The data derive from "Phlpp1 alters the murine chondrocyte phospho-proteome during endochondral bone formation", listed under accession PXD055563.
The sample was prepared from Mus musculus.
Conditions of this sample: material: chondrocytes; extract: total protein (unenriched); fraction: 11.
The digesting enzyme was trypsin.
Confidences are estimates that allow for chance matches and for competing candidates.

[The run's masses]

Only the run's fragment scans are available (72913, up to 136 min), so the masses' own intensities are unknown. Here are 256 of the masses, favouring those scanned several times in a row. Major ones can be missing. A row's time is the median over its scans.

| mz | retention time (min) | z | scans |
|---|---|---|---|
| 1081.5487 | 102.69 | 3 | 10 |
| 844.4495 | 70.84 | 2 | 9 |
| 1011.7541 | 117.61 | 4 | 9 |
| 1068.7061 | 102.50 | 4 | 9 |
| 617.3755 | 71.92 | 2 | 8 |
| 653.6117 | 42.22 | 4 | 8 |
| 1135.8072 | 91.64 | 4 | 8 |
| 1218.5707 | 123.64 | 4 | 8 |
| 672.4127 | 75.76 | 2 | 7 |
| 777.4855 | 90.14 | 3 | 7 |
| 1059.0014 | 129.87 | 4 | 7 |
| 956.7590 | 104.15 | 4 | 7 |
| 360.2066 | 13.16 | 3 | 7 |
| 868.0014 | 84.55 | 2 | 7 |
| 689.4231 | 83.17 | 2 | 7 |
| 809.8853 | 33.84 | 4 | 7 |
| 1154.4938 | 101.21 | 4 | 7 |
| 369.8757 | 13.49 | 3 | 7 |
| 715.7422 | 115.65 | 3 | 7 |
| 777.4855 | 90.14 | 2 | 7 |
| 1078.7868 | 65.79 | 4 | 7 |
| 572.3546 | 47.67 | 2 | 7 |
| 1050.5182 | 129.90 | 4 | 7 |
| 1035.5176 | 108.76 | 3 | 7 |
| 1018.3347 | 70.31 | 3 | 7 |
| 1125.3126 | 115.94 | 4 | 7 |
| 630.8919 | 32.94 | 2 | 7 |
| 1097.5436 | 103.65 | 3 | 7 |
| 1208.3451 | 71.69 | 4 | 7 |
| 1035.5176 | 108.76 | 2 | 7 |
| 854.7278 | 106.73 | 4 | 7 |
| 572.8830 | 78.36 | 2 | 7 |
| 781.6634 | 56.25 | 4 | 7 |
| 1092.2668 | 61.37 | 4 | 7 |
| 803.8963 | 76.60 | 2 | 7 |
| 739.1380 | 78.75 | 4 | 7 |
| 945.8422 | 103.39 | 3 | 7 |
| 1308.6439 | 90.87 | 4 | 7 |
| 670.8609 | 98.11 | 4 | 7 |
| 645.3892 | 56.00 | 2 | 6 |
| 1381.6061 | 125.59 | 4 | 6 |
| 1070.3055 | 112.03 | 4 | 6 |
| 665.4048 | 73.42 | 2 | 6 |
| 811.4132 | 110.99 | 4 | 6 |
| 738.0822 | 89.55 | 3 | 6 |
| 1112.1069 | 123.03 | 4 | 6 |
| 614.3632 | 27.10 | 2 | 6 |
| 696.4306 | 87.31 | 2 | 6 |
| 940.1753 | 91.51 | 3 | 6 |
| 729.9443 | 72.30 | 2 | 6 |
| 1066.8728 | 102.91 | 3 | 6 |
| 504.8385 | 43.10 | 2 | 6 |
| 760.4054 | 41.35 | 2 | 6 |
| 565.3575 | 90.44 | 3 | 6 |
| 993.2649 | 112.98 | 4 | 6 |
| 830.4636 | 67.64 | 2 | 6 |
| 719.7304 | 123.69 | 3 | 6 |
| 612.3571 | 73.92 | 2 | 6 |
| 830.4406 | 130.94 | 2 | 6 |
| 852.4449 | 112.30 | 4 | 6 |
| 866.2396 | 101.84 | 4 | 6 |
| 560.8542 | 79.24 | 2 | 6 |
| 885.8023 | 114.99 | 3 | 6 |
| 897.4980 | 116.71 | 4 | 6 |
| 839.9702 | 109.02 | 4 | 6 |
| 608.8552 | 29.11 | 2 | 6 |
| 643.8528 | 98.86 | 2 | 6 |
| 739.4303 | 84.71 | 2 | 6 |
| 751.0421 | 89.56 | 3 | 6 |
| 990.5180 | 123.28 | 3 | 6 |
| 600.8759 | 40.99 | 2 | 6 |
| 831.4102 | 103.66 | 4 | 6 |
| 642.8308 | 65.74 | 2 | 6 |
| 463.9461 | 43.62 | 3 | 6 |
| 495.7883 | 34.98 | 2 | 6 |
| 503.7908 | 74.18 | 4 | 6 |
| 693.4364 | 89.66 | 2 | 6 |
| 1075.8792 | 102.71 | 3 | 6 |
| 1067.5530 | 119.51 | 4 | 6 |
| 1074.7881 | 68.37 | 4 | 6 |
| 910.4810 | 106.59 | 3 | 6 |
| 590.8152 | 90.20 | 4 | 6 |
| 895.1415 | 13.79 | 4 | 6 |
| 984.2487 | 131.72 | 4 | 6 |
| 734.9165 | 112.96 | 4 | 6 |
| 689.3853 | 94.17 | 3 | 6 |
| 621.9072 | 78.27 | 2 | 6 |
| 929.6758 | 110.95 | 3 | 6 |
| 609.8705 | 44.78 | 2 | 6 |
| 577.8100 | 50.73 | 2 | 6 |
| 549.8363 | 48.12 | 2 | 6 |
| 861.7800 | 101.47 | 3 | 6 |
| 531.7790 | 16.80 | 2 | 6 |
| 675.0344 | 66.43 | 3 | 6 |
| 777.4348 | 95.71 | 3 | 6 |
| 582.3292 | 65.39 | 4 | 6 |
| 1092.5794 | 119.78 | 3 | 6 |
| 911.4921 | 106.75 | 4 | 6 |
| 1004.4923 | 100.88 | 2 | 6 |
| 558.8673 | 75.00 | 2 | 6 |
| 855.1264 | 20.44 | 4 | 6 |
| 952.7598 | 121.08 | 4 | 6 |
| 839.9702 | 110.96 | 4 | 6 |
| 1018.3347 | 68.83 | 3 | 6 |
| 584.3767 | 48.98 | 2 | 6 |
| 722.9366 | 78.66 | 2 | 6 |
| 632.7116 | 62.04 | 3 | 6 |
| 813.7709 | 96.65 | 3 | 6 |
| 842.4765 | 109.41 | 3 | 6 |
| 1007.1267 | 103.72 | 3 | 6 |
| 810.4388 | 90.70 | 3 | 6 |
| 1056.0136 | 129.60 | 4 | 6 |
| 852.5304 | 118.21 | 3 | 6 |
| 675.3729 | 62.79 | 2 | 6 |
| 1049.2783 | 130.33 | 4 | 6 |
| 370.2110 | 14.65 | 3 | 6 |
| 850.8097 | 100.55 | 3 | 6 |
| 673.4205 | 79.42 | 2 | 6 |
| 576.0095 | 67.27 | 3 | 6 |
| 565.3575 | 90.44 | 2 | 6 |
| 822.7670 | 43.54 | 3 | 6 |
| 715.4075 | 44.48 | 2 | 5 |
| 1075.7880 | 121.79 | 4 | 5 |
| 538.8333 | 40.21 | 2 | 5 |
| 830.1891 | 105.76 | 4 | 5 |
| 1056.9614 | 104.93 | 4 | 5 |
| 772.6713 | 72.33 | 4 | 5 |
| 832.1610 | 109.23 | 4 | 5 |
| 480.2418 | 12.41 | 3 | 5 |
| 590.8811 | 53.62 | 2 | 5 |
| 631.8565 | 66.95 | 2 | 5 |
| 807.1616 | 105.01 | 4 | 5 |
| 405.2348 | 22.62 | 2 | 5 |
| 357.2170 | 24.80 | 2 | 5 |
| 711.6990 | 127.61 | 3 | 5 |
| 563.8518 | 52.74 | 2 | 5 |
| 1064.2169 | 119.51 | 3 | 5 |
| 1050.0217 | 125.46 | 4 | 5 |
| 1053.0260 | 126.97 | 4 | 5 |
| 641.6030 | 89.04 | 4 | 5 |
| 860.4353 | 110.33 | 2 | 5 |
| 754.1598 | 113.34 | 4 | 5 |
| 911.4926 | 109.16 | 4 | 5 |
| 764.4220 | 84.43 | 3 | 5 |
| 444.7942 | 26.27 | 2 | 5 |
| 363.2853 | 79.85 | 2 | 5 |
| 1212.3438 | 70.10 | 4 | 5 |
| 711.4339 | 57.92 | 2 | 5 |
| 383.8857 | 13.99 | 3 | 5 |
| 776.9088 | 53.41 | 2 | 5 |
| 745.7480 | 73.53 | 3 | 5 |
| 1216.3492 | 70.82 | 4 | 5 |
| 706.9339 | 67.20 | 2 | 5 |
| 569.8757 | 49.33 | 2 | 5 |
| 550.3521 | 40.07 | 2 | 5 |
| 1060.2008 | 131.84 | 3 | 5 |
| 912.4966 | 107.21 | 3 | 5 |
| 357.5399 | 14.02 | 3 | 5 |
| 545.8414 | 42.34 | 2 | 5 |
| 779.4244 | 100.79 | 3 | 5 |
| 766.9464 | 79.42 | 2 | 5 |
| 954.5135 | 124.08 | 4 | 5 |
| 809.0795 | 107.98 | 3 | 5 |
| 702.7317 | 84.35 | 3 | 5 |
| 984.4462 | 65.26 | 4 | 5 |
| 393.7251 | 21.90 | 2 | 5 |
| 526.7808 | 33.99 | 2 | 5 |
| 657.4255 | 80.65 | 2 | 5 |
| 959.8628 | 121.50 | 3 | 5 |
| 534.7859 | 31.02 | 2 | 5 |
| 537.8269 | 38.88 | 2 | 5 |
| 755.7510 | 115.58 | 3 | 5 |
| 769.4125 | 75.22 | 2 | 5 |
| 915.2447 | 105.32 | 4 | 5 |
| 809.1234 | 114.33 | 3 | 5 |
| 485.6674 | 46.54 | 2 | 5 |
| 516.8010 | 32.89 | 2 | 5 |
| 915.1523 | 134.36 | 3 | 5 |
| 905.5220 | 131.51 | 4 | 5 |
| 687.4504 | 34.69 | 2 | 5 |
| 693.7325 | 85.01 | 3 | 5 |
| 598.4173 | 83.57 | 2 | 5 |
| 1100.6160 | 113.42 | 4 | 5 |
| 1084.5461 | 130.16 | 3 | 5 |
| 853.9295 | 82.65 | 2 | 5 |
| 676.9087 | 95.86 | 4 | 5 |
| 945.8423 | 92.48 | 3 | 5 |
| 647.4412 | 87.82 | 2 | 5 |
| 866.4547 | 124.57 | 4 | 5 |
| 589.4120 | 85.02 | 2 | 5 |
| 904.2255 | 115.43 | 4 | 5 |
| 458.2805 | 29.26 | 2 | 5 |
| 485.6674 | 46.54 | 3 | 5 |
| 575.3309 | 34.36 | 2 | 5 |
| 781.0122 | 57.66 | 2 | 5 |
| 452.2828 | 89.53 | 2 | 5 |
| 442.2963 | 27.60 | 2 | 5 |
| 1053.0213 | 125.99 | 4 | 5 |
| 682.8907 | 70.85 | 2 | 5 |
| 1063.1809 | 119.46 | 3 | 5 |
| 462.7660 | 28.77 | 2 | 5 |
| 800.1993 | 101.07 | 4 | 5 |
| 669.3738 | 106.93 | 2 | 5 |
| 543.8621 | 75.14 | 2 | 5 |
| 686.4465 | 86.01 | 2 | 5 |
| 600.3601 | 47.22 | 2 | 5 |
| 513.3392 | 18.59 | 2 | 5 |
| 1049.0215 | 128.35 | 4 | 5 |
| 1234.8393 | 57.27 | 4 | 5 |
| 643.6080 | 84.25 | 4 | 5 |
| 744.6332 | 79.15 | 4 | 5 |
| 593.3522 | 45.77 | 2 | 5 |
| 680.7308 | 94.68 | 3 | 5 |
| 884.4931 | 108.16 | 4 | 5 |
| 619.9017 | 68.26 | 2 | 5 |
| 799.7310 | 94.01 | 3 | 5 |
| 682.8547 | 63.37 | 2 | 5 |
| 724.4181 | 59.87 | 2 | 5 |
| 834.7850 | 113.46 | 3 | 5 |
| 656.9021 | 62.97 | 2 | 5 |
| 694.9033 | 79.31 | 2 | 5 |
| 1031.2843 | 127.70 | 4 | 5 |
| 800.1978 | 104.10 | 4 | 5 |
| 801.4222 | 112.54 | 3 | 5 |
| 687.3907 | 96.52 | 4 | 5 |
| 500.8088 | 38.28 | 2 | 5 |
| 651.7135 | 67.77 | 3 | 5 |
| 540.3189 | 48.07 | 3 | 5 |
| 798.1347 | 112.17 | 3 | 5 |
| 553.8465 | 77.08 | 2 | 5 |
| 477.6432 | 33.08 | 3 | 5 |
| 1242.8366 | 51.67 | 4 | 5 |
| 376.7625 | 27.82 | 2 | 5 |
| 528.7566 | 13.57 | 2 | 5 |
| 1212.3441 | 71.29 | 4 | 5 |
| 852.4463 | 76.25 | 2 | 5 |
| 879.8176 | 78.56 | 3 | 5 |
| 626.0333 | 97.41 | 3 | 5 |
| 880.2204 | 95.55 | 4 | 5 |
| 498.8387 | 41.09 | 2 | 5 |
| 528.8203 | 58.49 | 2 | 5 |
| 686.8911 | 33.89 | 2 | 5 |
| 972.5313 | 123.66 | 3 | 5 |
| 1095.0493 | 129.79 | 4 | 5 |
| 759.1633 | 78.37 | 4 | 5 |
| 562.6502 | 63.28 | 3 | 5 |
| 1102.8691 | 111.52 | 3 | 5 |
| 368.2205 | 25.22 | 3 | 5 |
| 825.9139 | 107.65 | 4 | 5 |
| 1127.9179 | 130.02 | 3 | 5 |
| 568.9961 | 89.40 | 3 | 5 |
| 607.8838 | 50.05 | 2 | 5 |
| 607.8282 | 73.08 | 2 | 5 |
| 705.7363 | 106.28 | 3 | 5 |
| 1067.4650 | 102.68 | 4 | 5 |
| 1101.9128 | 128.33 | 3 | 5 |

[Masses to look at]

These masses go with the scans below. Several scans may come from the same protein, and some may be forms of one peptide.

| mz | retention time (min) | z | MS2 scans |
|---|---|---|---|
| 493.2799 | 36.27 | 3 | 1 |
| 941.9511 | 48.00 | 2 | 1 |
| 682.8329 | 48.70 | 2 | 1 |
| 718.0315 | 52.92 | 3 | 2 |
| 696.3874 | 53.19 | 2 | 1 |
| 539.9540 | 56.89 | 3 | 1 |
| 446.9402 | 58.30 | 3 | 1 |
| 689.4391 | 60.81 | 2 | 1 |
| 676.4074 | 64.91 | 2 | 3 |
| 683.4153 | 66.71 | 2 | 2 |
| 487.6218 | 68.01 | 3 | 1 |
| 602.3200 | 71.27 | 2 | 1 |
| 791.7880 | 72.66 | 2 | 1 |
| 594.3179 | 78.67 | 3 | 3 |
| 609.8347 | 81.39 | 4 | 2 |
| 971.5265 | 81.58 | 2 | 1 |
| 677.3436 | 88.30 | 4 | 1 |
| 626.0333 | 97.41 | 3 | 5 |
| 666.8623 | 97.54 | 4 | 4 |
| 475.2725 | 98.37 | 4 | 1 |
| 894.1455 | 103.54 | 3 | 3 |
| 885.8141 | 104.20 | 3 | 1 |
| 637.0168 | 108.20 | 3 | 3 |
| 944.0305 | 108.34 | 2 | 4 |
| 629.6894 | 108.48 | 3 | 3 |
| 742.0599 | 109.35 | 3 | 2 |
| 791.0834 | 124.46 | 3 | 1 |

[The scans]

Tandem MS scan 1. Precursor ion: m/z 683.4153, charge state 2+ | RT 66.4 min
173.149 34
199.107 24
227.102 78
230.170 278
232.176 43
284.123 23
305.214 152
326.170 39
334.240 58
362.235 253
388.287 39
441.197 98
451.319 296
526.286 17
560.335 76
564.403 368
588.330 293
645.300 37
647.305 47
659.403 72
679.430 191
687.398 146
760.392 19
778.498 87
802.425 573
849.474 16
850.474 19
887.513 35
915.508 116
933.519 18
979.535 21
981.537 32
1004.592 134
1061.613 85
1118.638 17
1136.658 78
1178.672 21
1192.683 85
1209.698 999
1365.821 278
Suggested sequence: [TMTpro]-GPEVDIK[TMTpro] [98%]
Explained peaks: {"451.319": "y1", "564.403": "y2", "679.430": "y3", "778.498": "y4", "1004.592": "y6", "362.235": "b1", "588.330": "b3", "687.398": "b4", "802.425": "b5", "915.508": "b6", "334.240": "a1", "560.335": "a3", "659.403": "a4", "887.513": "a6", "1365.821": "p", "199.107": "internal PE-CO", "227.102": "internal PE", "326.170": "internal PEV", "441.197": "internal PEVD", "305.214": "intact tag"}

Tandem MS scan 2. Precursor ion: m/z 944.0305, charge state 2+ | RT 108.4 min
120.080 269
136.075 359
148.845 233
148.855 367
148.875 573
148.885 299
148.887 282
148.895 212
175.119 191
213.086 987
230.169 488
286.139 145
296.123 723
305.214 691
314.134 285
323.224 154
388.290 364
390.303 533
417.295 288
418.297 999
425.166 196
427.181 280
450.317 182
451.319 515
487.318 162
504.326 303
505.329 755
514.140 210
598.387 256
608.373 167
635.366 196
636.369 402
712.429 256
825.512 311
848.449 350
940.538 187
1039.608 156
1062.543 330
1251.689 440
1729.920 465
Suggested sequence: [TMTpro]-ISMPDVDLNFK[TMTpro] [99%]
Explained peaks: {"451.319": "y1", "598.387": "y2", "712.429": "y3", "825.512": "y4", "940.538": "y5", "1039.608": "y6", "1251.689": "y8", "418.297": "b1", "505.329": "b2", "636.369": "b3", "848.449": "b5", "1062.543": "b7", "487.318": "b2-H2O", "390.303": "a1", "608.373": "a3", "213.086": "internal PD", "427.181": "internal PDVD", "120.080": "F immonium", "305.214": "intact tag"}

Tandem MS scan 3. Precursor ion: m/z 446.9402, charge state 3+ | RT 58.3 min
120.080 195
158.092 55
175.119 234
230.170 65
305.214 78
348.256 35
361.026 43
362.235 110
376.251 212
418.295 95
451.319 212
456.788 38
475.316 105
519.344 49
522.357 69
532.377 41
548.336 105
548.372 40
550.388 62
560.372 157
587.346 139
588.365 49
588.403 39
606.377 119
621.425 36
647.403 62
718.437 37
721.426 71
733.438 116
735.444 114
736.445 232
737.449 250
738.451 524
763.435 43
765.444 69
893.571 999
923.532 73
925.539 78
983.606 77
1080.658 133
Suggested sequence: [TMTpro]-GPQMAVK[TMTpro] [90%]
Explained peaks: {"451.319": "y1", "550.388": "y2", "621.425": "y3", "362.235": "b1", "587.346": "b3", "532.377": "y2-H2O", "735.444": "y4-NH3", "305.214": "intact tag"}

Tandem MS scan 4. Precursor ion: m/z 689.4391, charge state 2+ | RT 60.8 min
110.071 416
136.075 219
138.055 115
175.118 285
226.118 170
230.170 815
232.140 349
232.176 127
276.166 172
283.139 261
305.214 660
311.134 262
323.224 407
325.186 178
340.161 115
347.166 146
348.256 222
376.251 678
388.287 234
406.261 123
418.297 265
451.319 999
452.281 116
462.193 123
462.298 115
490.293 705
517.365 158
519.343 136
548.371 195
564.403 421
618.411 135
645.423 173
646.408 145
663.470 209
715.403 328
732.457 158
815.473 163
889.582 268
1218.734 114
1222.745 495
Suggested sequence: [TMTpro]-ANPQVLK[TMTpro] [98%]
Explained peaks: {"451.319": "y1", "564.403": "y2", "663.470": "y3", "376.251": "b1", "490.293": "b2", "715.403": "b4", "348.256": "a1", "462.298": "a2", "325.186": "internal PQV", "340.161": "internal NPQ", "305.214": "intact tag"}

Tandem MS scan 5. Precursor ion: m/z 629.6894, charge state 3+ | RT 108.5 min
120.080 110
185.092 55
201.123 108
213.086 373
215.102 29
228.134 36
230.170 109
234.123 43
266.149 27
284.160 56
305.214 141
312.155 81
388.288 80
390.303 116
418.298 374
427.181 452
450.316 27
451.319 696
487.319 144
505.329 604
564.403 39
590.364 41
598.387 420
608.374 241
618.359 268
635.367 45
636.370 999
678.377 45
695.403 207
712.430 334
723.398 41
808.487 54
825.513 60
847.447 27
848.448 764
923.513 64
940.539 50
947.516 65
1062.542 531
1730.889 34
Same neutral mass as scan 2, at another charge and at about the same time. The peaks in common include scan 2's b3, b5, b7, y1, y2, y3, y4 and y5.
Suggested sequence: [TMTpro]-ISMPDVDLNFK[TMTpro] [99%]
Explained peaks: {"451.319": "y1", "598.387": "y2", "712.430": "y3", "825.513": "y4", "940.539": "y5", "418.298": "b1", "505.329": "b2", "636.370": "b3", "848.448": "b5", "947.516": "b6", "1062.542": "b7", "695.403": "y3-NH3", "808.487": "y4-NH3", "923.513": "y5-NH3", "487.319": "b2-H2O", "618.359": "b3-H2O", "390.303": "a1", "608.374": "a3", "185.092": "internal PD-CO", "213.086": "internal PD", "215.102": "internal DV", "228.134": "internal LN", "312.155": "internal PDV", "427.181": "internal PDVD", "120.080": "F immonium", "305.214": "intact tag"}

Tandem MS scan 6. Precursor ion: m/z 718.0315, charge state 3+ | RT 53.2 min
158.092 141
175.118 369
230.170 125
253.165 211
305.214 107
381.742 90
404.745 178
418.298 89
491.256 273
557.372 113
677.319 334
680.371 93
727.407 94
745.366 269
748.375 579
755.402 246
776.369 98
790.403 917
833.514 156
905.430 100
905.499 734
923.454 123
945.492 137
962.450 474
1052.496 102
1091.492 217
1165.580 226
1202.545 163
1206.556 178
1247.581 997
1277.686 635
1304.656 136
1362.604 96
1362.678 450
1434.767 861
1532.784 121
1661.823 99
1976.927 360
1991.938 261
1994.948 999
Suggested sequence: [TMTpro]-LRSEDGVEGDLGETQSR [99%]
Explained peaks: {"175.118": "y1", "491.256": "y4", "677.319": "y6", "790.403": "y7", "905.430": "y8", "962.450": "y9", "1091.492": "y10", "1247.581": "y12", "1362.604": "y13", "418.298": "b1", "905.499": "b5", "1362.678": "b10", "1532.784": "b12", "1661.823": "b13", "158.092": "y1-NH3", "557.372": "b2-NH3", "945.492": "b6-NH3", "305.214": "intact tag"}

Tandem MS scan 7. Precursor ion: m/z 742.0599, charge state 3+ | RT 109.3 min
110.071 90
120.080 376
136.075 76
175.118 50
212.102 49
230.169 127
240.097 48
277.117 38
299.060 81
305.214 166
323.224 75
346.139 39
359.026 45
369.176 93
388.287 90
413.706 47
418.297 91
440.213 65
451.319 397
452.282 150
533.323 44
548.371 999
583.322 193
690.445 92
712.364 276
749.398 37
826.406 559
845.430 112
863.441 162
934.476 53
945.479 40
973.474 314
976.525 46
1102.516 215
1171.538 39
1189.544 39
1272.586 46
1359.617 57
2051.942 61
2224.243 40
Suggested sequence: [TMTpro]-FMENFESTC[Carbamidomethyl]LIPK[TMTpro] [99%]
Explained peaks: {"451.319": "y1", "548.371": "y2", "452.282": "b1", "583.322": "b2", "712.364": "b3", "826.406": "b4", "973.474": "b5", "1102.516": "b6", "1189.544": "b7", "1171.538": "b7-H2O", "1272.586": "b8-H2O", "945.479": "a5", "277.117": "internal FE", "120.080": "F immonium", "305.214": "intact tag"}

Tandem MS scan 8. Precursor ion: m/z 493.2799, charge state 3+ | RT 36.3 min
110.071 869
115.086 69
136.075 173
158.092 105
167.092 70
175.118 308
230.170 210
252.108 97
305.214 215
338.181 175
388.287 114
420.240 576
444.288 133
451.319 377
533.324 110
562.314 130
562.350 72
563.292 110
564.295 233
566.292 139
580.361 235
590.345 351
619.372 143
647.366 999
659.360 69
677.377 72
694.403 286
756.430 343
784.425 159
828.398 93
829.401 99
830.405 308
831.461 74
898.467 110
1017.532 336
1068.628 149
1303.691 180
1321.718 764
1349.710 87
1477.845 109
Suggested sequence: [TMTpro]-DIGGHNEK[TMTpro] [99%]
Explained peaks: {"451.319": "y1", "580.361": "y2", "694.403": "y3", "831.461": "y4", "420.240": "b1", "533.324": "b2", "590.345": "b3", "647.366": "b4", "784.425": "b5", "898.467": "b6", "677.377": "y3-NH3", "562.350": "a3", "619.372": "a4", "756.430": "a5", "252.108": "internal HN", "110.071": "H immonium", "305.214": "intact tag"}

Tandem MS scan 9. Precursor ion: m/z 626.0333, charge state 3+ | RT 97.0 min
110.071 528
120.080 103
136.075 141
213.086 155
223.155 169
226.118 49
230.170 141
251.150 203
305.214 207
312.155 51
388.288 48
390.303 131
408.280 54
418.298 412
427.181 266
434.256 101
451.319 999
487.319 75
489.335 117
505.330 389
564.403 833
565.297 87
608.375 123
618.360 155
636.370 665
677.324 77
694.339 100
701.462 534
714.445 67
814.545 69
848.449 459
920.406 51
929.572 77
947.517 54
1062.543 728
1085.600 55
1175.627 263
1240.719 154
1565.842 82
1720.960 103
Suggested sequence: [TMTpro]-ISMPDVDLHIK[TMTpro] [50%] or [TMTpro]-ISMPDVDLHLK[TMTpro] [50%]
The I/L forms fit the peaks equally well.
Explained peaks under the best match: {"451.319": "y1", "564.403": "y2", "701.462": "y3", "814.545": "y4", "929.572": "y5", "1240.719": "y8", "418.298": "b1", "505.330": "b2", "636.370": "b3", "848.449": "b5", "947.517": "b6", "1062.543": "b7", "1175.627": "b8", "487.319": "b2-H2O", "618.360": "b3-H2O", "390.303": "a1", "608.375": "a3", "213.086": "internal PD", "223.155": "internal LH-CO", "251.150": "internal LH", "312.155": "internal PDV", "427.181": "internal PDVD", "677.324": "internal PDVDLH", "110.071": "H immonium", "305.214": "intact tag"}

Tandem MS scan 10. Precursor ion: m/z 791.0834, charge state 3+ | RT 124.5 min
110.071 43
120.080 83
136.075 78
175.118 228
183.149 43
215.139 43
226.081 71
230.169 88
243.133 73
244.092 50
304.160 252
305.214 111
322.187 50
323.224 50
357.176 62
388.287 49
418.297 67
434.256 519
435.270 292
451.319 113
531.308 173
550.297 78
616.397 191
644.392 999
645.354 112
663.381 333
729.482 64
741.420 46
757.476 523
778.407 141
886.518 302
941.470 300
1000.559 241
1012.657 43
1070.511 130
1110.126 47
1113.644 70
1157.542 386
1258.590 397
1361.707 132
Suggested sequence: [TMTpro]-EPLLENLTSEYDLDLFR [99%]
Explained peaks: {"175.118": "y1", "322.187": "y2", "435.270": "y3", "550.297": "y4", "663.381": "y5", "778.407": "y6", "941.470": "y7", "1070.511": "y8", "1157.542": "y9", "1258.590": "y10", "434.256": "b1", "531.308": "b2", "644.392": "b3", "757.476": "b4", "886.518": "b5", "1000.559": "b6", "1113.644": "b7", "616.397": "a3", "729.482": "a4", "215.139": "internal LT", "226.081": "internal EN-H2O", "243.133": "internal LE", "244.092": "internal EN", "357.176": "internal LEN", "120.080": "F immonium", "136.075": "Y immonium", "305.214": "intact tag"}

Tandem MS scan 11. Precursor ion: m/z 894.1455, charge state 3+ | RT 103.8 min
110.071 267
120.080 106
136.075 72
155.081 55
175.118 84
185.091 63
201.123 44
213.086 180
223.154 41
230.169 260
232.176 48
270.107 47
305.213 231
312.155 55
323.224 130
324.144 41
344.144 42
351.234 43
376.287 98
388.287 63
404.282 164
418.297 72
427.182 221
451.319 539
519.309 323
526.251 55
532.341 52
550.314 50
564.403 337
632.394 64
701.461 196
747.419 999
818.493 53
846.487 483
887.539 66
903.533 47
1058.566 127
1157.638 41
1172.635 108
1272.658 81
Suggested sequence: [TMTpro]-VDIDVPDVDVHGP[Oxidation]DWHLK[TMTpro] [30%] or [TMTpro]-VDIDVPDVDVHGPDW[Oxidation]HLK[TMTpro] [30%] or [TMTpro]-VDIDVPDVDVH[Oxidation]GPDWHLK[TMTpro] [5%]
The fragments leave the site open.
Explained peaks under the best match: {"451.319": "y1", "564.403": "y2", "701.461": "y3", "351.234": "y3++", "887.539": "y4", "1172.635": "y7", "404.282": "b1", "519.309": "b2", "632.394": "b3", "747.419": "b4", "846.487": "b5", "1058.566": "b7", "1157.638": "b8", "1272.658": "b9", "376.287": "a1", "818.493": "a5", "185.091": "internal PD-CO", "213.086": "internal PD", "312.155": "internal DVP", "324.144": "internal WH", "344.144": "internal DID", "427.182": "internal DVPD", "526.251": "internal PDVDV", "110.071": "H immonium", "305.213": "intact tag"}

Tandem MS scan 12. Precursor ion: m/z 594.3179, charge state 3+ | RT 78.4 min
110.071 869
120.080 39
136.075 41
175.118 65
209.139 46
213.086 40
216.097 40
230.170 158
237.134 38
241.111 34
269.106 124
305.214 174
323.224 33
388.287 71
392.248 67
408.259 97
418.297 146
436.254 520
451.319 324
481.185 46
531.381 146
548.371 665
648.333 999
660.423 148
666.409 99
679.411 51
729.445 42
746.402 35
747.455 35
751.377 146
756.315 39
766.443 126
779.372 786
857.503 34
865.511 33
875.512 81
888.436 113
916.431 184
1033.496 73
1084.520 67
Suggested sequence: [TMTpro]-MPDMHVSMPK[TMTpro] [99%]
Explained peaks: {"451.319": "y1", "548.371": "y2", "679.411": "y3", "766.443": "y4", "865.511": "y5", "436.254": "b1", "648.333": "b3", "779.372": "b4", "916.431": "b5", "1084.520": "b7-H2O", "408.259": "a1", "751.377": "a4", "888.436": "a5", "209.139": "internal HV-CO", "213.086": "internal PD", "237.134": "internal HV", "241.111": "internal MH-CO", "269.106": "internal MH", "481.185": "internal PDMH", "110.071": "H immonium", "305.214": "intact tag"}

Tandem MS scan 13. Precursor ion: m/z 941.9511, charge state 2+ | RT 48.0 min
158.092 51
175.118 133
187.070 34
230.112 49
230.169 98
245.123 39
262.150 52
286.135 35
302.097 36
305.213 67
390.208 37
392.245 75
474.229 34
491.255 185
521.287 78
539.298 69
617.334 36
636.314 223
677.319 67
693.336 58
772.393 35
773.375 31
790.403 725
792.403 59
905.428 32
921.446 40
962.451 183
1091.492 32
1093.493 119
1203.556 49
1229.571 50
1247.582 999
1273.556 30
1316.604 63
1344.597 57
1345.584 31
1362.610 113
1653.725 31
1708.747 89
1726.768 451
Compared with scan 6, the neutral mass is about 269.19 Da lighter. The peaks in common include that scan's y4, y6, y7, y8, y9, y10, y12 and y13. Shifted by that mass: that scan's b5 to 636.314 (b3 here), b10 to 1093.493 (b8 here).
Suggested sequence: [TMTpro]-SEDGVEGDLGETQSR [99%]
Explained peaks: {"175.118": "y1", "262.150": "y2", "390.208": "y3", "491.255": "y4", "677.319": "y6", "790.403": "y7", "905.428": "y8", "962.451": "y9", "1091.492": "y10", "1247.582": "y12", "1362.610": "y13", "392.245": "b1", "521.287": "b2", "636.314": "b3", "693.336": "b4", "792.403": "b5", "921.446": "b6", "1093.493": "b8", "158.092": "y1-NH3", "245.123": "y2-NH3", "474.229": "y4-NH3", "772.393": "y7-H2O", "773.375": "y7-NH3", "1229.571": "y12-H2O", "1344.597": "y13-H2O", "1345.584": "y13-NH3", "187.070": "internal EG", "230.112": "internal TQ", "302.097": "internal EDG", "305.213": "intact tag"}

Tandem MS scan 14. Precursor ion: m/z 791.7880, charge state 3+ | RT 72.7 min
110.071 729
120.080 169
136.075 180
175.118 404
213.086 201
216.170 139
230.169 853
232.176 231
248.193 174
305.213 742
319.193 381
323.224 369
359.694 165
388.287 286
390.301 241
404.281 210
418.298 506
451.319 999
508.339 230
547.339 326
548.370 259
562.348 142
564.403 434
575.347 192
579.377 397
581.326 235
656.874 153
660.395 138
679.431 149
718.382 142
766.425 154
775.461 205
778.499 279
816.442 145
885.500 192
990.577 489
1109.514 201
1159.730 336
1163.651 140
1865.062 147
Suggested sequence: [TMTpro]-IEGEM[Oxidation]K[TMTpro]APDVDIK[TMTpro] [99%]
Explained peaks: {"451.319": "y1", "564.403": "y2", "679.431": "y3", "778.499": "y4", "990.577": "y6", "885.500": "y10++", "418.298": "b1", "547.339": "b2", "656.874": "b6++", "816.442": "b5-CH4SO", "390.301": "a1", "305.213": "intact tag"}

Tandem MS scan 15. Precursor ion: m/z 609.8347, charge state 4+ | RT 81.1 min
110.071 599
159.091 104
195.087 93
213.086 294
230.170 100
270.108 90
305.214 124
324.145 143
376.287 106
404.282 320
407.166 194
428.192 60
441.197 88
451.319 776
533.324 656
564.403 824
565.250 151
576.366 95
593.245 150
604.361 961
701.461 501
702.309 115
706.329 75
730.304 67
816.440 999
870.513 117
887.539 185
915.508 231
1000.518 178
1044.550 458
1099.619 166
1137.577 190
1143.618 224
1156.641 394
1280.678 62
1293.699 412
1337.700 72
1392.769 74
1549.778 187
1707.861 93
Suggested sequence: [TMTpro]-VEAPDVEVHGPDWHLK[TMTpro] [99%]
Explained peaks: {"451.319": "y1", "564.403": "y2", "701.461": "y3", "887.539": "y4", "1099.619": "y6", "1156.641": "y7", "1293.699": "y8", "1392.769": "y9", "404.282": "b1", "533.324": "b2", "604.361": "b3", "816.440": "b5", "915.508": "b6", "1044.550": "b7", "1143.618": "b8", "1280.678": "b9", "1337.700": "b10", "1549.778": "b12", "870.513": "y4-NH3", "376.287": "a1", "576.366": "a3", "195.087": "internal HG", "213.086": "internal PD", "270.108": "internal GPD", "324.145": "internal WH", "407.166": "internal HGPD", "441.197": "internal PDVE", "110.071": "H immonium", "159.091": "W immonium", "305.214": "intact tag"}

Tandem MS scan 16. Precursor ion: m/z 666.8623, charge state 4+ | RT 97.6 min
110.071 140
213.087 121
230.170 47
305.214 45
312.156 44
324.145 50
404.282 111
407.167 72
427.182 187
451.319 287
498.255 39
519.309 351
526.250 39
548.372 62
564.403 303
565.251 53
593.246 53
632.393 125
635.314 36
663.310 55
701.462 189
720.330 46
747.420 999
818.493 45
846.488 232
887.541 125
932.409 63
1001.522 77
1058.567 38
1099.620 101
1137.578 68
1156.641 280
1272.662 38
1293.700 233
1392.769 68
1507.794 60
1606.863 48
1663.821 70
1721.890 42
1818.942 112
Suggested sequence: [TMTpro]-VDIDVPDVDVHGPDWHLK[TMTpro] [99%]
Explained peaks: {"451.319": "y1", "564.403": "y2", "701.462": "y3", "887.541": "y4", "1099.620": "y6", "1156.641": "y7", "1293.700": "y8", "1392.769": "y9", "1507.794": "y10", "1606.863": "y11", "1721.890": "y12", "1818.942": "y13", "404.282": "b1", "519.309": "b2", "632.393": "b3", "747.420": "b4", "846.488": "b5", "1058.567": "b7", "1272.662": "b9", "818.493": "a5", "213.087": "internal PD", "312.156": "internal DVP", "324.145": "internal WH", "407.167": "internal HGPD", "427.182": "internal DVPD", "526.250": "internal PDVDV", "663.310": "internal PDVDVH", "110.071": "H immonium", "305.214": "intact tag"}

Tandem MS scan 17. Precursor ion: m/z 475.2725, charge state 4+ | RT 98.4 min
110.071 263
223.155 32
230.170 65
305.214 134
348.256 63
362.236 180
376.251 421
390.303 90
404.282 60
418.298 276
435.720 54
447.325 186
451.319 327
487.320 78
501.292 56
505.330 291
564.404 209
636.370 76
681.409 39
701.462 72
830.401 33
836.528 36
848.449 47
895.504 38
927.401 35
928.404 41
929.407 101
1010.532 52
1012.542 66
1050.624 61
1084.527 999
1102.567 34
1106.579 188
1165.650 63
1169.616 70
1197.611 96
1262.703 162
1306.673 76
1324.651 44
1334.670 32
Suggested sequence: [TMTpro]-ISMPDVDLHIK[TMTpro], carrying a sodium ion in place of a proton (+21.982 Da) at an undetermined site [45%] or [TMTpro]-ISMPDVDLHLK[TMTpro] plus a sodium ion in place of a proton (+21.982 Da), site not determined [45%]
The I/L forms fit the peaks equally well.
Explained peaks under the best match: {"451.319": "y1", "564.404": "y2", "701.462": "y3", "1050.624": "y6", "1165.650": "y7", "1262.703": "y8", "418.298": "b1", "505.330": "b2", "636.370": "b3", "848.449": "b5", "1084.527": "b7", "1197.611": "b8", "1334.670": "b9", "487.320": "b2-H2O", "390.303": "a1", "1169.616": "a8", "1306.673": "a9", "110.071": "H immonium", "305.214": "intact tag"}

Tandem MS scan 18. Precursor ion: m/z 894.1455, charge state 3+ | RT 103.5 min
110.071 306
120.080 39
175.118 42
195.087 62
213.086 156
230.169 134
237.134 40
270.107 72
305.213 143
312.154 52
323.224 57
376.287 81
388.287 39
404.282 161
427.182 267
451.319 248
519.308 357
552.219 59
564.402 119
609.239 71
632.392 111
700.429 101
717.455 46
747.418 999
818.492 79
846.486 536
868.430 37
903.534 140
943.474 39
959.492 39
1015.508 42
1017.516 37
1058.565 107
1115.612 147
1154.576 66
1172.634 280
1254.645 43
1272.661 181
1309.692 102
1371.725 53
Compared with scan 16, the neutral mass is about 15.99 Da heavier. Recurring here: that scan's b2, b3, b4, b5, b7, b9, y1 and y2. Shifted by that mass: scan 16's y3 to 717.455, y4 to 903.534, y6 to 1115.612, y7 to 1172.634, y8 to 1309.692.
Suggested sequence: [TMTpro]-VDIDVPDVDVHGPDWH[Oxidation]LK[TMTpro] [75%]
Explained peaks: {"451.319": "y1", "564.402": "y2", "717.455": "y3", "903.534": "y4", "1115.612": "y6", "1172.634": "y7", "1309.692": "y8", "404.282": "b1", "519.308": "b2", "632.392": "b3", "747.418": "b4", "846.486": "b5", "1058.565": "b7", "1272.661": "b9", "1371.725": "b10", "700.429": "y3-NH3", "1254.645": "b9-H2O", "376.287": "a1", "818.492": "a5", "195.087": "internal HG", "213.086": "internal PD", "237.134": "internal VH", "270.107": "internal GPD", "312.154": "internal DVP", "427.182": "internal DVPD", "552.219": "internal PDWH[Oxidation]", "110.071": "H immonium", "305.213": "intact tag"}

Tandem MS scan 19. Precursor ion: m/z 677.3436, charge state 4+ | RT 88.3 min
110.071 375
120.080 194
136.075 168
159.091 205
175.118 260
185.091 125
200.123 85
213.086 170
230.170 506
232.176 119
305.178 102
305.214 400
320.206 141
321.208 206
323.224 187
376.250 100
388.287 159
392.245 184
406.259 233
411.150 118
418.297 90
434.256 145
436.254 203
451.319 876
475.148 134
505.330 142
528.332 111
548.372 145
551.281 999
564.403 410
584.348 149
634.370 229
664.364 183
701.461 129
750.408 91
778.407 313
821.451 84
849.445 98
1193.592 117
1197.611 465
Suggested sequence: [TMTpro]-MDINAPDM[Oxidation]DVQGPDWHLK[TMTpro] [90%]
Explained peaks: {"451.319": "y1", "564.403": "y2", "701.461": "y3", "436.254": "b1", "551.281": "b2", "664.364": "b3", "778.407": "b4", "849.445": "b5", "750.408": "a4", "821.451": "a5", "185.091": "internal PD-CO", "213.086": "internal PD", "475.148": "internal PDM[Oxidation]D", "110.071": "H immonium", "159.091": "W immonium", "305.214": "intact tag"}

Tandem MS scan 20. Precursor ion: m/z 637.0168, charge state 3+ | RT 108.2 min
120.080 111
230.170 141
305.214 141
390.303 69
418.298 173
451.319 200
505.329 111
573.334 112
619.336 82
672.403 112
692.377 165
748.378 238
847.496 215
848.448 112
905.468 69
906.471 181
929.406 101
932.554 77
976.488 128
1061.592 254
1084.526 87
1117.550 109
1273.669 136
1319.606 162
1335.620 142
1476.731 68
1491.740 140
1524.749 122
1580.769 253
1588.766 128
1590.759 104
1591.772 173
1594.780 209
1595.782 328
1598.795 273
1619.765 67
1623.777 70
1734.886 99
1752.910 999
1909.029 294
Suggested sequence: [TMTpro]-ISMPDVDFNLK[TMTpro] and a sodium ion in place of a proton (+21.982 Da), position not fixed by the fragments [90%]
Explained peaks: {"451.319": "y1", "1061.592": "y6", "1273.669": "y8", "1491.740": "y10", "418.298": "b1", "505.329": "b2", "848.448": "b5", "1084.526": "b7", "390.303": "a1", "1909.029": "p", "120.080": "F immonium", "305.214": "intact tag"}

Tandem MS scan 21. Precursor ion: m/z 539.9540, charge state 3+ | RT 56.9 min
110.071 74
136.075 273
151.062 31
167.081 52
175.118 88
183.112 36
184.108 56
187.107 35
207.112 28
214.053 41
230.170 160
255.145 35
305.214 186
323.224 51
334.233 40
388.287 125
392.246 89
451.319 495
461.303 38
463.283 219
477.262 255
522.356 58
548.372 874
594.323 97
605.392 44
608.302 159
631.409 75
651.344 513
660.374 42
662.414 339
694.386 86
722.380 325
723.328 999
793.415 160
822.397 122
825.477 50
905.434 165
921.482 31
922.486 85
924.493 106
Suggested sequence: [TMTpro]-GDMDVTM[Oxidation]PK[TMTpro] [99%]
Explained peaks: {"451.319": "y1", "548.372": "y2", "477.262": "b2", "608.302": "b3", "723.328": "b4", "822.397": "b5", "631.409": "y3-CH4SO", "905.434": "b6-H2O", "305.214": "intact tag"}

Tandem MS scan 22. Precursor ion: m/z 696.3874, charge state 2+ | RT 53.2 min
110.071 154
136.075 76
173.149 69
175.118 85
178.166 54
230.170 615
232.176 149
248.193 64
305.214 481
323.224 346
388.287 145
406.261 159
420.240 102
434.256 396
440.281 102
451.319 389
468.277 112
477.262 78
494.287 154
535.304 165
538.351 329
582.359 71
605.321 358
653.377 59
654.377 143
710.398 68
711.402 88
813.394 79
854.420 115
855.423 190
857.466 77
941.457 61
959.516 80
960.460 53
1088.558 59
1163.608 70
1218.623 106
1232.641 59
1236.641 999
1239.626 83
Suggested sequence: [TMTpro]-ETFGDSK[TMTpro] [99%]
Explained peaks: {"451.319": "y1", "538.351": "y2", "653.377": "y3", "710.398": "y4", "857.466": "y5", "434.256": "b1", "535.304": "b2", "854.420": "b5", "941.457": "b6", "406.261": "a1", "654.377": "a3", "305.214": "intact tag"}

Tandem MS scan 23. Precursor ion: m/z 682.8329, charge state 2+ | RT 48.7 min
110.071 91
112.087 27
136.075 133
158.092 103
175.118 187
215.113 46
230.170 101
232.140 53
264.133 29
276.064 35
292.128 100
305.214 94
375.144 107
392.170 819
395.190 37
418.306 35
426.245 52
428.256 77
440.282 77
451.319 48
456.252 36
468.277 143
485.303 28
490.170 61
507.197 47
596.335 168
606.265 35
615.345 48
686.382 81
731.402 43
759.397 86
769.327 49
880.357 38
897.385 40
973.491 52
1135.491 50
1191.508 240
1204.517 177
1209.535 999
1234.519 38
Suggested sequence: [TMTpro]-YQYVDC[Carbamidomethyl]GR [99%]
Explained peaks: {"175.118": "y1", "232.140": "y2", "392.170": "y3", "507.197": "y4", "606.265": "y5", "769.327": "y6", "897.385": "y7", "468.277": "b1", "596.335": "b2", "759.397": "b3", "973.491": "b5", "158.092": "y1-NH3", "215.113": "y2-NH3", "375.144": "y3-NH3", "490.170": "y4-NH3", "880.357": "y7-NH3", "440.282": "a1", "731.402": "a3", "264.133": "internal QY-CO", "276.064": "internal DC[Carbamidomethyl]", "292.128": "internal QY", "112.087": "R-NH3 immonium", "136.075": "Y immonium", "305.214": "intact tag"}

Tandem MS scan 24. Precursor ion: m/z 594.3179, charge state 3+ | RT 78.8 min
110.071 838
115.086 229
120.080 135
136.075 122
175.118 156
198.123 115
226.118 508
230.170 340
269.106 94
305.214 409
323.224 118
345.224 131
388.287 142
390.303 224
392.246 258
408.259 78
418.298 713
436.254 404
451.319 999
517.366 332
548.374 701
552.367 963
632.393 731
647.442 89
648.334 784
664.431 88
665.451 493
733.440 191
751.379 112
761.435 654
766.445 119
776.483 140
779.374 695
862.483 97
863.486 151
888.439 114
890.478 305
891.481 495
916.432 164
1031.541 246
The same precursor as scan 12 and at about the same time. The peaks in common include that scan's b1, b3, b4, b5, y1, y2 and y4.
Suggested sequence: [TMTpro]-MPDMHVSMPK[TMTpro] [99%]
Explained peaks: {"451.319": "y1", "548.374": "y2", "766.445": "y4", "436.254": "b1", "648.334": "b3", "779.374": "b4", "916.432": "b5", "408.259": "a1", "751.379": "a4", "888.439": "a5", "110.071": "H immonium", "305.214": "intact tag"}
Further peaks fit a co-eluting peptide: [TMTpro]-LVDEEPQLTK[TMTpro] (3+), giving b2 517.366, y2 552.367, b3 632.393, y3 665.451, b4 761.435, b5 890.478

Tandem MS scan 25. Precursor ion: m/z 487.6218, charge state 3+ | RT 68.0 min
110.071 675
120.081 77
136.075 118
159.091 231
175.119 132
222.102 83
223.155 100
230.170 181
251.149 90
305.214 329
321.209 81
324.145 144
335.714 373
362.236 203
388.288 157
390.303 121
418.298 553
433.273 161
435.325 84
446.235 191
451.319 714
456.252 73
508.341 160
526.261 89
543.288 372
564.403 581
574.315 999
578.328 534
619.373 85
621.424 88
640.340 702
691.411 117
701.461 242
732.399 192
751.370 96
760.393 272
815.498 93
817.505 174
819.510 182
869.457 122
Against scan 15, this peptide measures about 975.47 Da lighter. Recurring here: scan 15's y1, y2 and y3. Shifted by that mass: scan 15's b10 to 362.236 (b1 here), b12 to 574.315 (b3 here).
Suggested sequence: [TMTpro]-GPDWHLK[TMTpro] [98%]
Explained peaks: {"451.319": "y1", "564.403": "y2", "701.461": "y3", "362.236": "b1", "574.315": "b3", "760.393": "b4", "732.399": "a4", "110.071": "H immonium", "159.091": "W immonium", "305.214": "intact tag"}
Further peaks fit a co-eluting peptide: [TMTpro]-IC[Carbamidomethyl]LQPPPSSR (3+), giving y1 175.119, y4 446.235, y5 543.288, b2 578.328, y6 640.340, b3 691.411

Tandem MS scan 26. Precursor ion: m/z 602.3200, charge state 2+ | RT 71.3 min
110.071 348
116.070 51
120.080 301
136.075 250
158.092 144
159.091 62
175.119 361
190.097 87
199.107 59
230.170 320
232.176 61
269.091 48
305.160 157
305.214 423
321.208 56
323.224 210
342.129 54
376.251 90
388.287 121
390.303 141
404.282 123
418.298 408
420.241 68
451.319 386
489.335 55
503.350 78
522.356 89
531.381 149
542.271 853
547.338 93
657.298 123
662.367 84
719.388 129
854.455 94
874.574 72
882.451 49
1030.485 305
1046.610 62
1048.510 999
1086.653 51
Suggested sequence: [TMTpro]-LEDGYFR [99%]
Explained peaks: {"175.119": "y1", "542.271": "y4", "657.298": "y5", "418.298": "b1", "547.338": "b2", "662.367": "b3", "719.388": "b4", "882.451": "b5", "158.092": "y1-NH3", "305.160": "y2-NH3", "390.303": "a1", "854.455": "a5", "120.080": "F immonium", "136.075": "Y immonium", "305.214": "intact tag"}

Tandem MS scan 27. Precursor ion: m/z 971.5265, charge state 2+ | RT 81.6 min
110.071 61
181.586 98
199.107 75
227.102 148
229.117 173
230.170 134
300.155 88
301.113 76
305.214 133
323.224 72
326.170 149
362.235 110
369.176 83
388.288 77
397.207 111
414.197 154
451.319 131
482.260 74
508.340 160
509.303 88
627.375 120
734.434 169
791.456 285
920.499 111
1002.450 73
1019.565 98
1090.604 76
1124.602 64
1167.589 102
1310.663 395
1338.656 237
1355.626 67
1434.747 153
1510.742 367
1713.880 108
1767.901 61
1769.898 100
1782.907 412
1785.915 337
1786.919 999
Suggested sequence: LDANIPEVAVEGPEGK[TMTpro] [99%]
Explained peaks: {"451.319": "y1", "508.340": "y2", "734.434": "y4", "791.456": "y5", "920.499": "y6", "1019.565": "y7", "1090.604": "y8", "229.117": "b2", "300.155": "b3", "414.197": "b4", "301.113": "internal DAN", "326.170": "internal PEV", "397.207": "internal PEVA", "305.214": "intact tag"}

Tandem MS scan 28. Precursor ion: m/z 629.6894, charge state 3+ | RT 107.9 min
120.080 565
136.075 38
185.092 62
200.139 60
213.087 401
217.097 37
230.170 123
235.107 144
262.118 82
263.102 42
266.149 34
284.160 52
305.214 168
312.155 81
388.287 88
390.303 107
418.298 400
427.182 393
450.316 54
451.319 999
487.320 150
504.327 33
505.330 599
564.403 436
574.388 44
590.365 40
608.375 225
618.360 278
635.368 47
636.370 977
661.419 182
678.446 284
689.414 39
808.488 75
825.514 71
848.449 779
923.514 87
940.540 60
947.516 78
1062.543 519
Compared with scan 20, this peptide measures about 21.98 Da lighter. The peaks in common include scan 20's b1, b2, b5 and y1. Shifted by that mass: that scan's b7 to 1062.543.
Suggested sequence: [TMTpro]-ISMPDVDFNLK[TMTpro] [99%]
Explained peaks: {"451.319": "y1", "564.403": "y2", "678.446": "y3", "825.514": "y4", "940.540": "y5", "418.298": "b1", "505.330": "b2", "636.370": "b3", "848.449": "b5", "947.516": "b6", "1062.543": "b7", "661.419": "y3-NH3", "808.488": "y4-NH3", "923.514": "y5-NH3", "487.320": "b2-H2O", "618.360": "b3-H2O", "390.303": "a1", "608.375": "a3", "185.092": "internal PD-CO", "213.087": "internal PD", "235.107": "internal DF-CO", "262.118": "internal FN", "263.102": "internal DF", "312.155": "internal PDV", "427.182": "internal PDVD", "120.080": "F immonium", "305.214": "intact tag"}

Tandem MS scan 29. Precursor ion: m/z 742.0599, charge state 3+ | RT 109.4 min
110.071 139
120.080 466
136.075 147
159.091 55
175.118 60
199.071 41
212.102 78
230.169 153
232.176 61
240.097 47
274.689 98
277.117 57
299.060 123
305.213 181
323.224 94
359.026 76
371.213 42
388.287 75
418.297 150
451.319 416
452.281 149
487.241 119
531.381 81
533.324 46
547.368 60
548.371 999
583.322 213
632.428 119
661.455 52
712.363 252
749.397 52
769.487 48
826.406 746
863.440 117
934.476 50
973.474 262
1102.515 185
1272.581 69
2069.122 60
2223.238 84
Same precursor as scan 7 and at about the same time. Shared peaks include scan 7's b1, b2, b3, b4, b5, b6, y1 and y2.
Suggested sequence: [TMTpro]-FMENFESTC[Carbamidomethyl]LIPK[TMTpro] [99%]
Explained peaks: {"451.319": "y1", "548.371": "y2", "274.689": "y2++", "661.455": "y3", "452.281": "b1", "583.322": "b2", "712.363": "b3", "826.406": "b4", "973.474": "b5", "1102.515": "b6", "1272.581": "b8-H2O", "277.117": "internal FE", "120.080": "F immonium", "305.213": "intact tag"}

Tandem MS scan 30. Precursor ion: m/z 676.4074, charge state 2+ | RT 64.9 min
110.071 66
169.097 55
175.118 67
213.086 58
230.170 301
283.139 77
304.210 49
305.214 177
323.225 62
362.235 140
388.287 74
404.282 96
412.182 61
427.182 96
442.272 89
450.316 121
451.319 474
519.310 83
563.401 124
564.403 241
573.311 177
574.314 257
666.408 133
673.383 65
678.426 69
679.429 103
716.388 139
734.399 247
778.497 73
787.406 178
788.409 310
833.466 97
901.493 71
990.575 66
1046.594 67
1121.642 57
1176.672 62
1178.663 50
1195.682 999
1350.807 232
Suggested sequence: [TMTpro]-GPDVDIK[TMTpro] [99%]
Explained peaks: {"451.319": "y1", "564.403": "y2", "679.429": "y3", "778.497": "y4", "990.575": "y6", "362.235": "b1", "574.314": "b3", "673.383": "b4", "788.409": "b5", "901.493": "b6", "427.182": "internal PDVD", "305.214": "intact tag"}

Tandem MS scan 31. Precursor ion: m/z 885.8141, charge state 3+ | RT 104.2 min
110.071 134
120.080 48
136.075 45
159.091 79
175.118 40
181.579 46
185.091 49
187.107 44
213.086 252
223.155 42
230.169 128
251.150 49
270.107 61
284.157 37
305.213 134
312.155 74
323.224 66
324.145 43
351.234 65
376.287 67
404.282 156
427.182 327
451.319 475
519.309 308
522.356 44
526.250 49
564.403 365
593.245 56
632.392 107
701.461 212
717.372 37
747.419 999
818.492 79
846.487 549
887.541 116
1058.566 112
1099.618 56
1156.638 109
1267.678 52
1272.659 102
Compared with scan 25, this peptide measures about 1194.58 Da heavier. Shared peaks include scan 25's y1, y2 and y3.
Suggested sequence: [TMTpro]-VDIN[Deamidated]APDVDVRGPDWHLK[TMTpro] [90%]
Explained peaks: {"451.319": "y1", "564.403": "y2", "701.461": "y3", "351.234": "y3++", "887.541": "y4", "1099.618": "y6", "1156.638": "y7", "404.282": "b1", "519.309": "b2", "632.392": "b3", "747.419": "b4", "376.287": "a1", "185.091": "internal PD-CO", "213.086": "internal PD", "223.155": "internal HL-CO", "251.150": "internal HL", "270.107": "internal GPD", "312.155": "internal PDV", "324.145": "internal WH", "427.182": "internal PDVD", "526.250": "internal PDVDV", "110.071": "H immonium", "159.091": "W immonium", "305.213": "intact tag"}

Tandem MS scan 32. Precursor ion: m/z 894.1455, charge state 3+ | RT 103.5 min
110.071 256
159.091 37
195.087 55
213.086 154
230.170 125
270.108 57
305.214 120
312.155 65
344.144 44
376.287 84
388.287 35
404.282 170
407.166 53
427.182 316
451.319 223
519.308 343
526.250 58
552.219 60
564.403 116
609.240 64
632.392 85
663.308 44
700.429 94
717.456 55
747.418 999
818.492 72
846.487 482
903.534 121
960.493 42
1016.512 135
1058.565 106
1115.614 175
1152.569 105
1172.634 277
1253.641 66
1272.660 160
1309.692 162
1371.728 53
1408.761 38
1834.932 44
Compared with scan 16, the neutral mass is about 15.99 Da heavier. The peaks in common include scan 16's b2, b3, b4, b5, b7, b9, y1 and y2. Shifted by that mass: scan 16's y3 to 717.456, y4 to 903.534, y6 to 1115.614, y7 to 1172.634, y8 to 1309.692.
Suggested sequence: [TMTpro]-VDIDVPDVDVHGPDWH[Oxidation]LK[TMTpro] [75%]
Explained peaks: {"451.319": "y1", "564.403": "y2", "717.456": "y3", "903.534": "y4", "1115.614": "y6", "1172.634": "y7", "1309.692": "y8", "1408.761": "y9", "1834.932": "y13", "404.282": "b1", "519.308": "b2", "632.392": "b3", "747.418": "b4", "846.487": "b5", "1058.565": "b7", "1272.660": "b9", "1371.728": "b10", "700.429": "y3-NH3", "1016.512": "y15-NH3++", "376.287": "a1", "818.492": "a5", "195.087": "internal HG", "213.086": "internal PD", "270.108": "internal GPD", "312.155": "internal DVP", "344.144": "internal DID", "407.166": "internal HGPD", "427.182": "internal DVPD", "526.250": "internal PDVDV", "552.219": "internal PDWH[Oxidation]", "663.308": "internal PDVDVH", "110.071": "H immonium", "159.091": "W immonium", "305.214": "intact tag"}

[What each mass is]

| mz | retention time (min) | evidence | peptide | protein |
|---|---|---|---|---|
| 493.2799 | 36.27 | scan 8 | [TMTpro]-DIGGHNEK[TMTpro] | Chsy3 |
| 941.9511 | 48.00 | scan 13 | [TMTpro]-SEDGVEGDLGETQSR | Ahnak |
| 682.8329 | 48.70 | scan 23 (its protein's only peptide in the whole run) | [TMTpro]-YQYVDC[Carbamidomethyl]GR | Tmem106b (rests on one peptide) |
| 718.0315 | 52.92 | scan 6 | [TMTpro]-LRSEDGVEGDLGETQSR | Ahnak |
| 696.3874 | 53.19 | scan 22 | [TMTpro]-ETFGDSK[TMTpro] | Mgat4a |
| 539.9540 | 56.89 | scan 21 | [TMTpro]-GDMDVTM[Oxidation]PK[TMTpro] | Ahnak |
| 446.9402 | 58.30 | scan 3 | [TMTpro]-GPQMAVK[TMTpro] | Ahnak |
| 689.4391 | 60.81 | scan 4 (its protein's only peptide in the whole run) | [TMTpro]-ANPQVLK[TMTpro] | Ppp2r5c (rests on one peptide) |
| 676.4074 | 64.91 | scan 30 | [TMTpro]-GPDVDIK[TMTpro] | Ahnak |
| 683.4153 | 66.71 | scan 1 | [TMTpro]-GPEVDIK[TMTpro] | Ahnak |
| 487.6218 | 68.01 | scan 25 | [TMTpro]-GPDWHLK[TMTpro] | Ahnak |
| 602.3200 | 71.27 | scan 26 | [TMTpro]-LEDGYFR | Mgat4a |
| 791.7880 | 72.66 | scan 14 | [TMTpro]-IEGEM[Oxidation]K[TMTpro]APDVDIK[TMTpro] | Ahnak |
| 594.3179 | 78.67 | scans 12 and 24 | [TMTpro]-MPDMHVSMPK[TMTpro] | Ahnak |
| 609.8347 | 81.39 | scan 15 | [TMTpro]-VEAPDVEVHGPDWHLK[TMTpro] | Ahnak |
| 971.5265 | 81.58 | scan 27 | LDANIPEVAVEGPEGK[TMTpro] | Ahnak |
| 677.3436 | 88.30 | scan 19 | [TMTpro]-MDINAPDM[Oxidation]DVQGPDWHLK[TMTpro] | Ahnak |
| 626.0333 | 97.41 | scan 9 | [TMTpro]-ISMPDVDLHIK[TMTpro] (I or L uncertain) | Ahnak |
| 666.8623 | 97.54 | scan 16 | [TMTpro]-VDIDVPDVDVHGPDWHLK[TMTpro] | Ahnak |
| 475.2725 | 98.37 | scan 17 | [TMTpro]-ISMPDVDLHIK[TMTpro] + a sodium ion in place of a proton (+21.982 Da) (site open) (I or L uncertain) | Ahnak |
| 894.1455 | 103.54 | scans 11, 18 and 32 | [TMTpro]-VDIDVPDVDVHGPDWH[Oxidation]LK[TMTpro] (uncertain) | Ahnak, if the peptide is right |
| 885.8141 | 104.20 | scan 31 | [TMTpro]-VDIN[Deamidated]APDVDVRGPDWHLK[TMTpro] | Ahnak |
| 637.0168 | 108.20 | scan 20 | [TMTpro]-ISMPDVDFNLK[TMTpro] plus a sodium ion in place of a proton (+21.982 Da), site not determined | Ahnak |
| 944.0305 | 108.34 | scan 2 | [TMTpro]-ISMPDVDLNFK[TMTpro] | Ahnak |
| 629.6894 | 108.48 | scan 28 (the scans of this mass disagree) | [TMTpro]-ISMPDVDFNLK[TMTpro] | Ahnak |
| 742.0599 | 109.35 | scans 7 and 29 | [TMTpro]-FMENFESTC[Carbamidomethyl]LIPK[TMTpro] | Chsy3 |
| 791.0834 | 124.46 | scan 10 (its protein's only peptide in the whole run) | [TMTpro]-EPLLENLTSEYDLDLFR | Kat7 (rests on one peptide) |

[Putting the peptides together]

- Scans 1, 2, 3, 5, 6, 9, 12, 13, 14, 15, 16, 17, 19, 20, 21, 24, 25, 27, 28, 30 and 31: 17 peptides of AHNAK nucleoprotein (Ahnak, E9Q616). These scans cover residues 134-150, 537-543, 698-708, 1091-1103, 1246-1252, 1359-1376, 1613-1628, 1781-1789, 1806-1823, 1893-1903, 2296-2306, 2337-2352, 2468-2474, 2606-2623, 2722-2728 and 3011-3020 of its 5656 residues. Scans 11, 18 and 32 may belong here too.
- Scans 7, 8 and 29: 2 peptides of Chondroitin sulfate synthase 3 (Chsy3, Q5DTK1). These scans cover residues 614-621 and 639-651 of its 884 residues.
- Scans 22 and 26: 2 peptides of Alpha-1,3-mannosyl-glycoprotein 4-beta-N-acetylglucosaminyltransferase A (Mgat4a, Q812G0). These scans cover residues 223-229 and 482-488 of its 535 residues.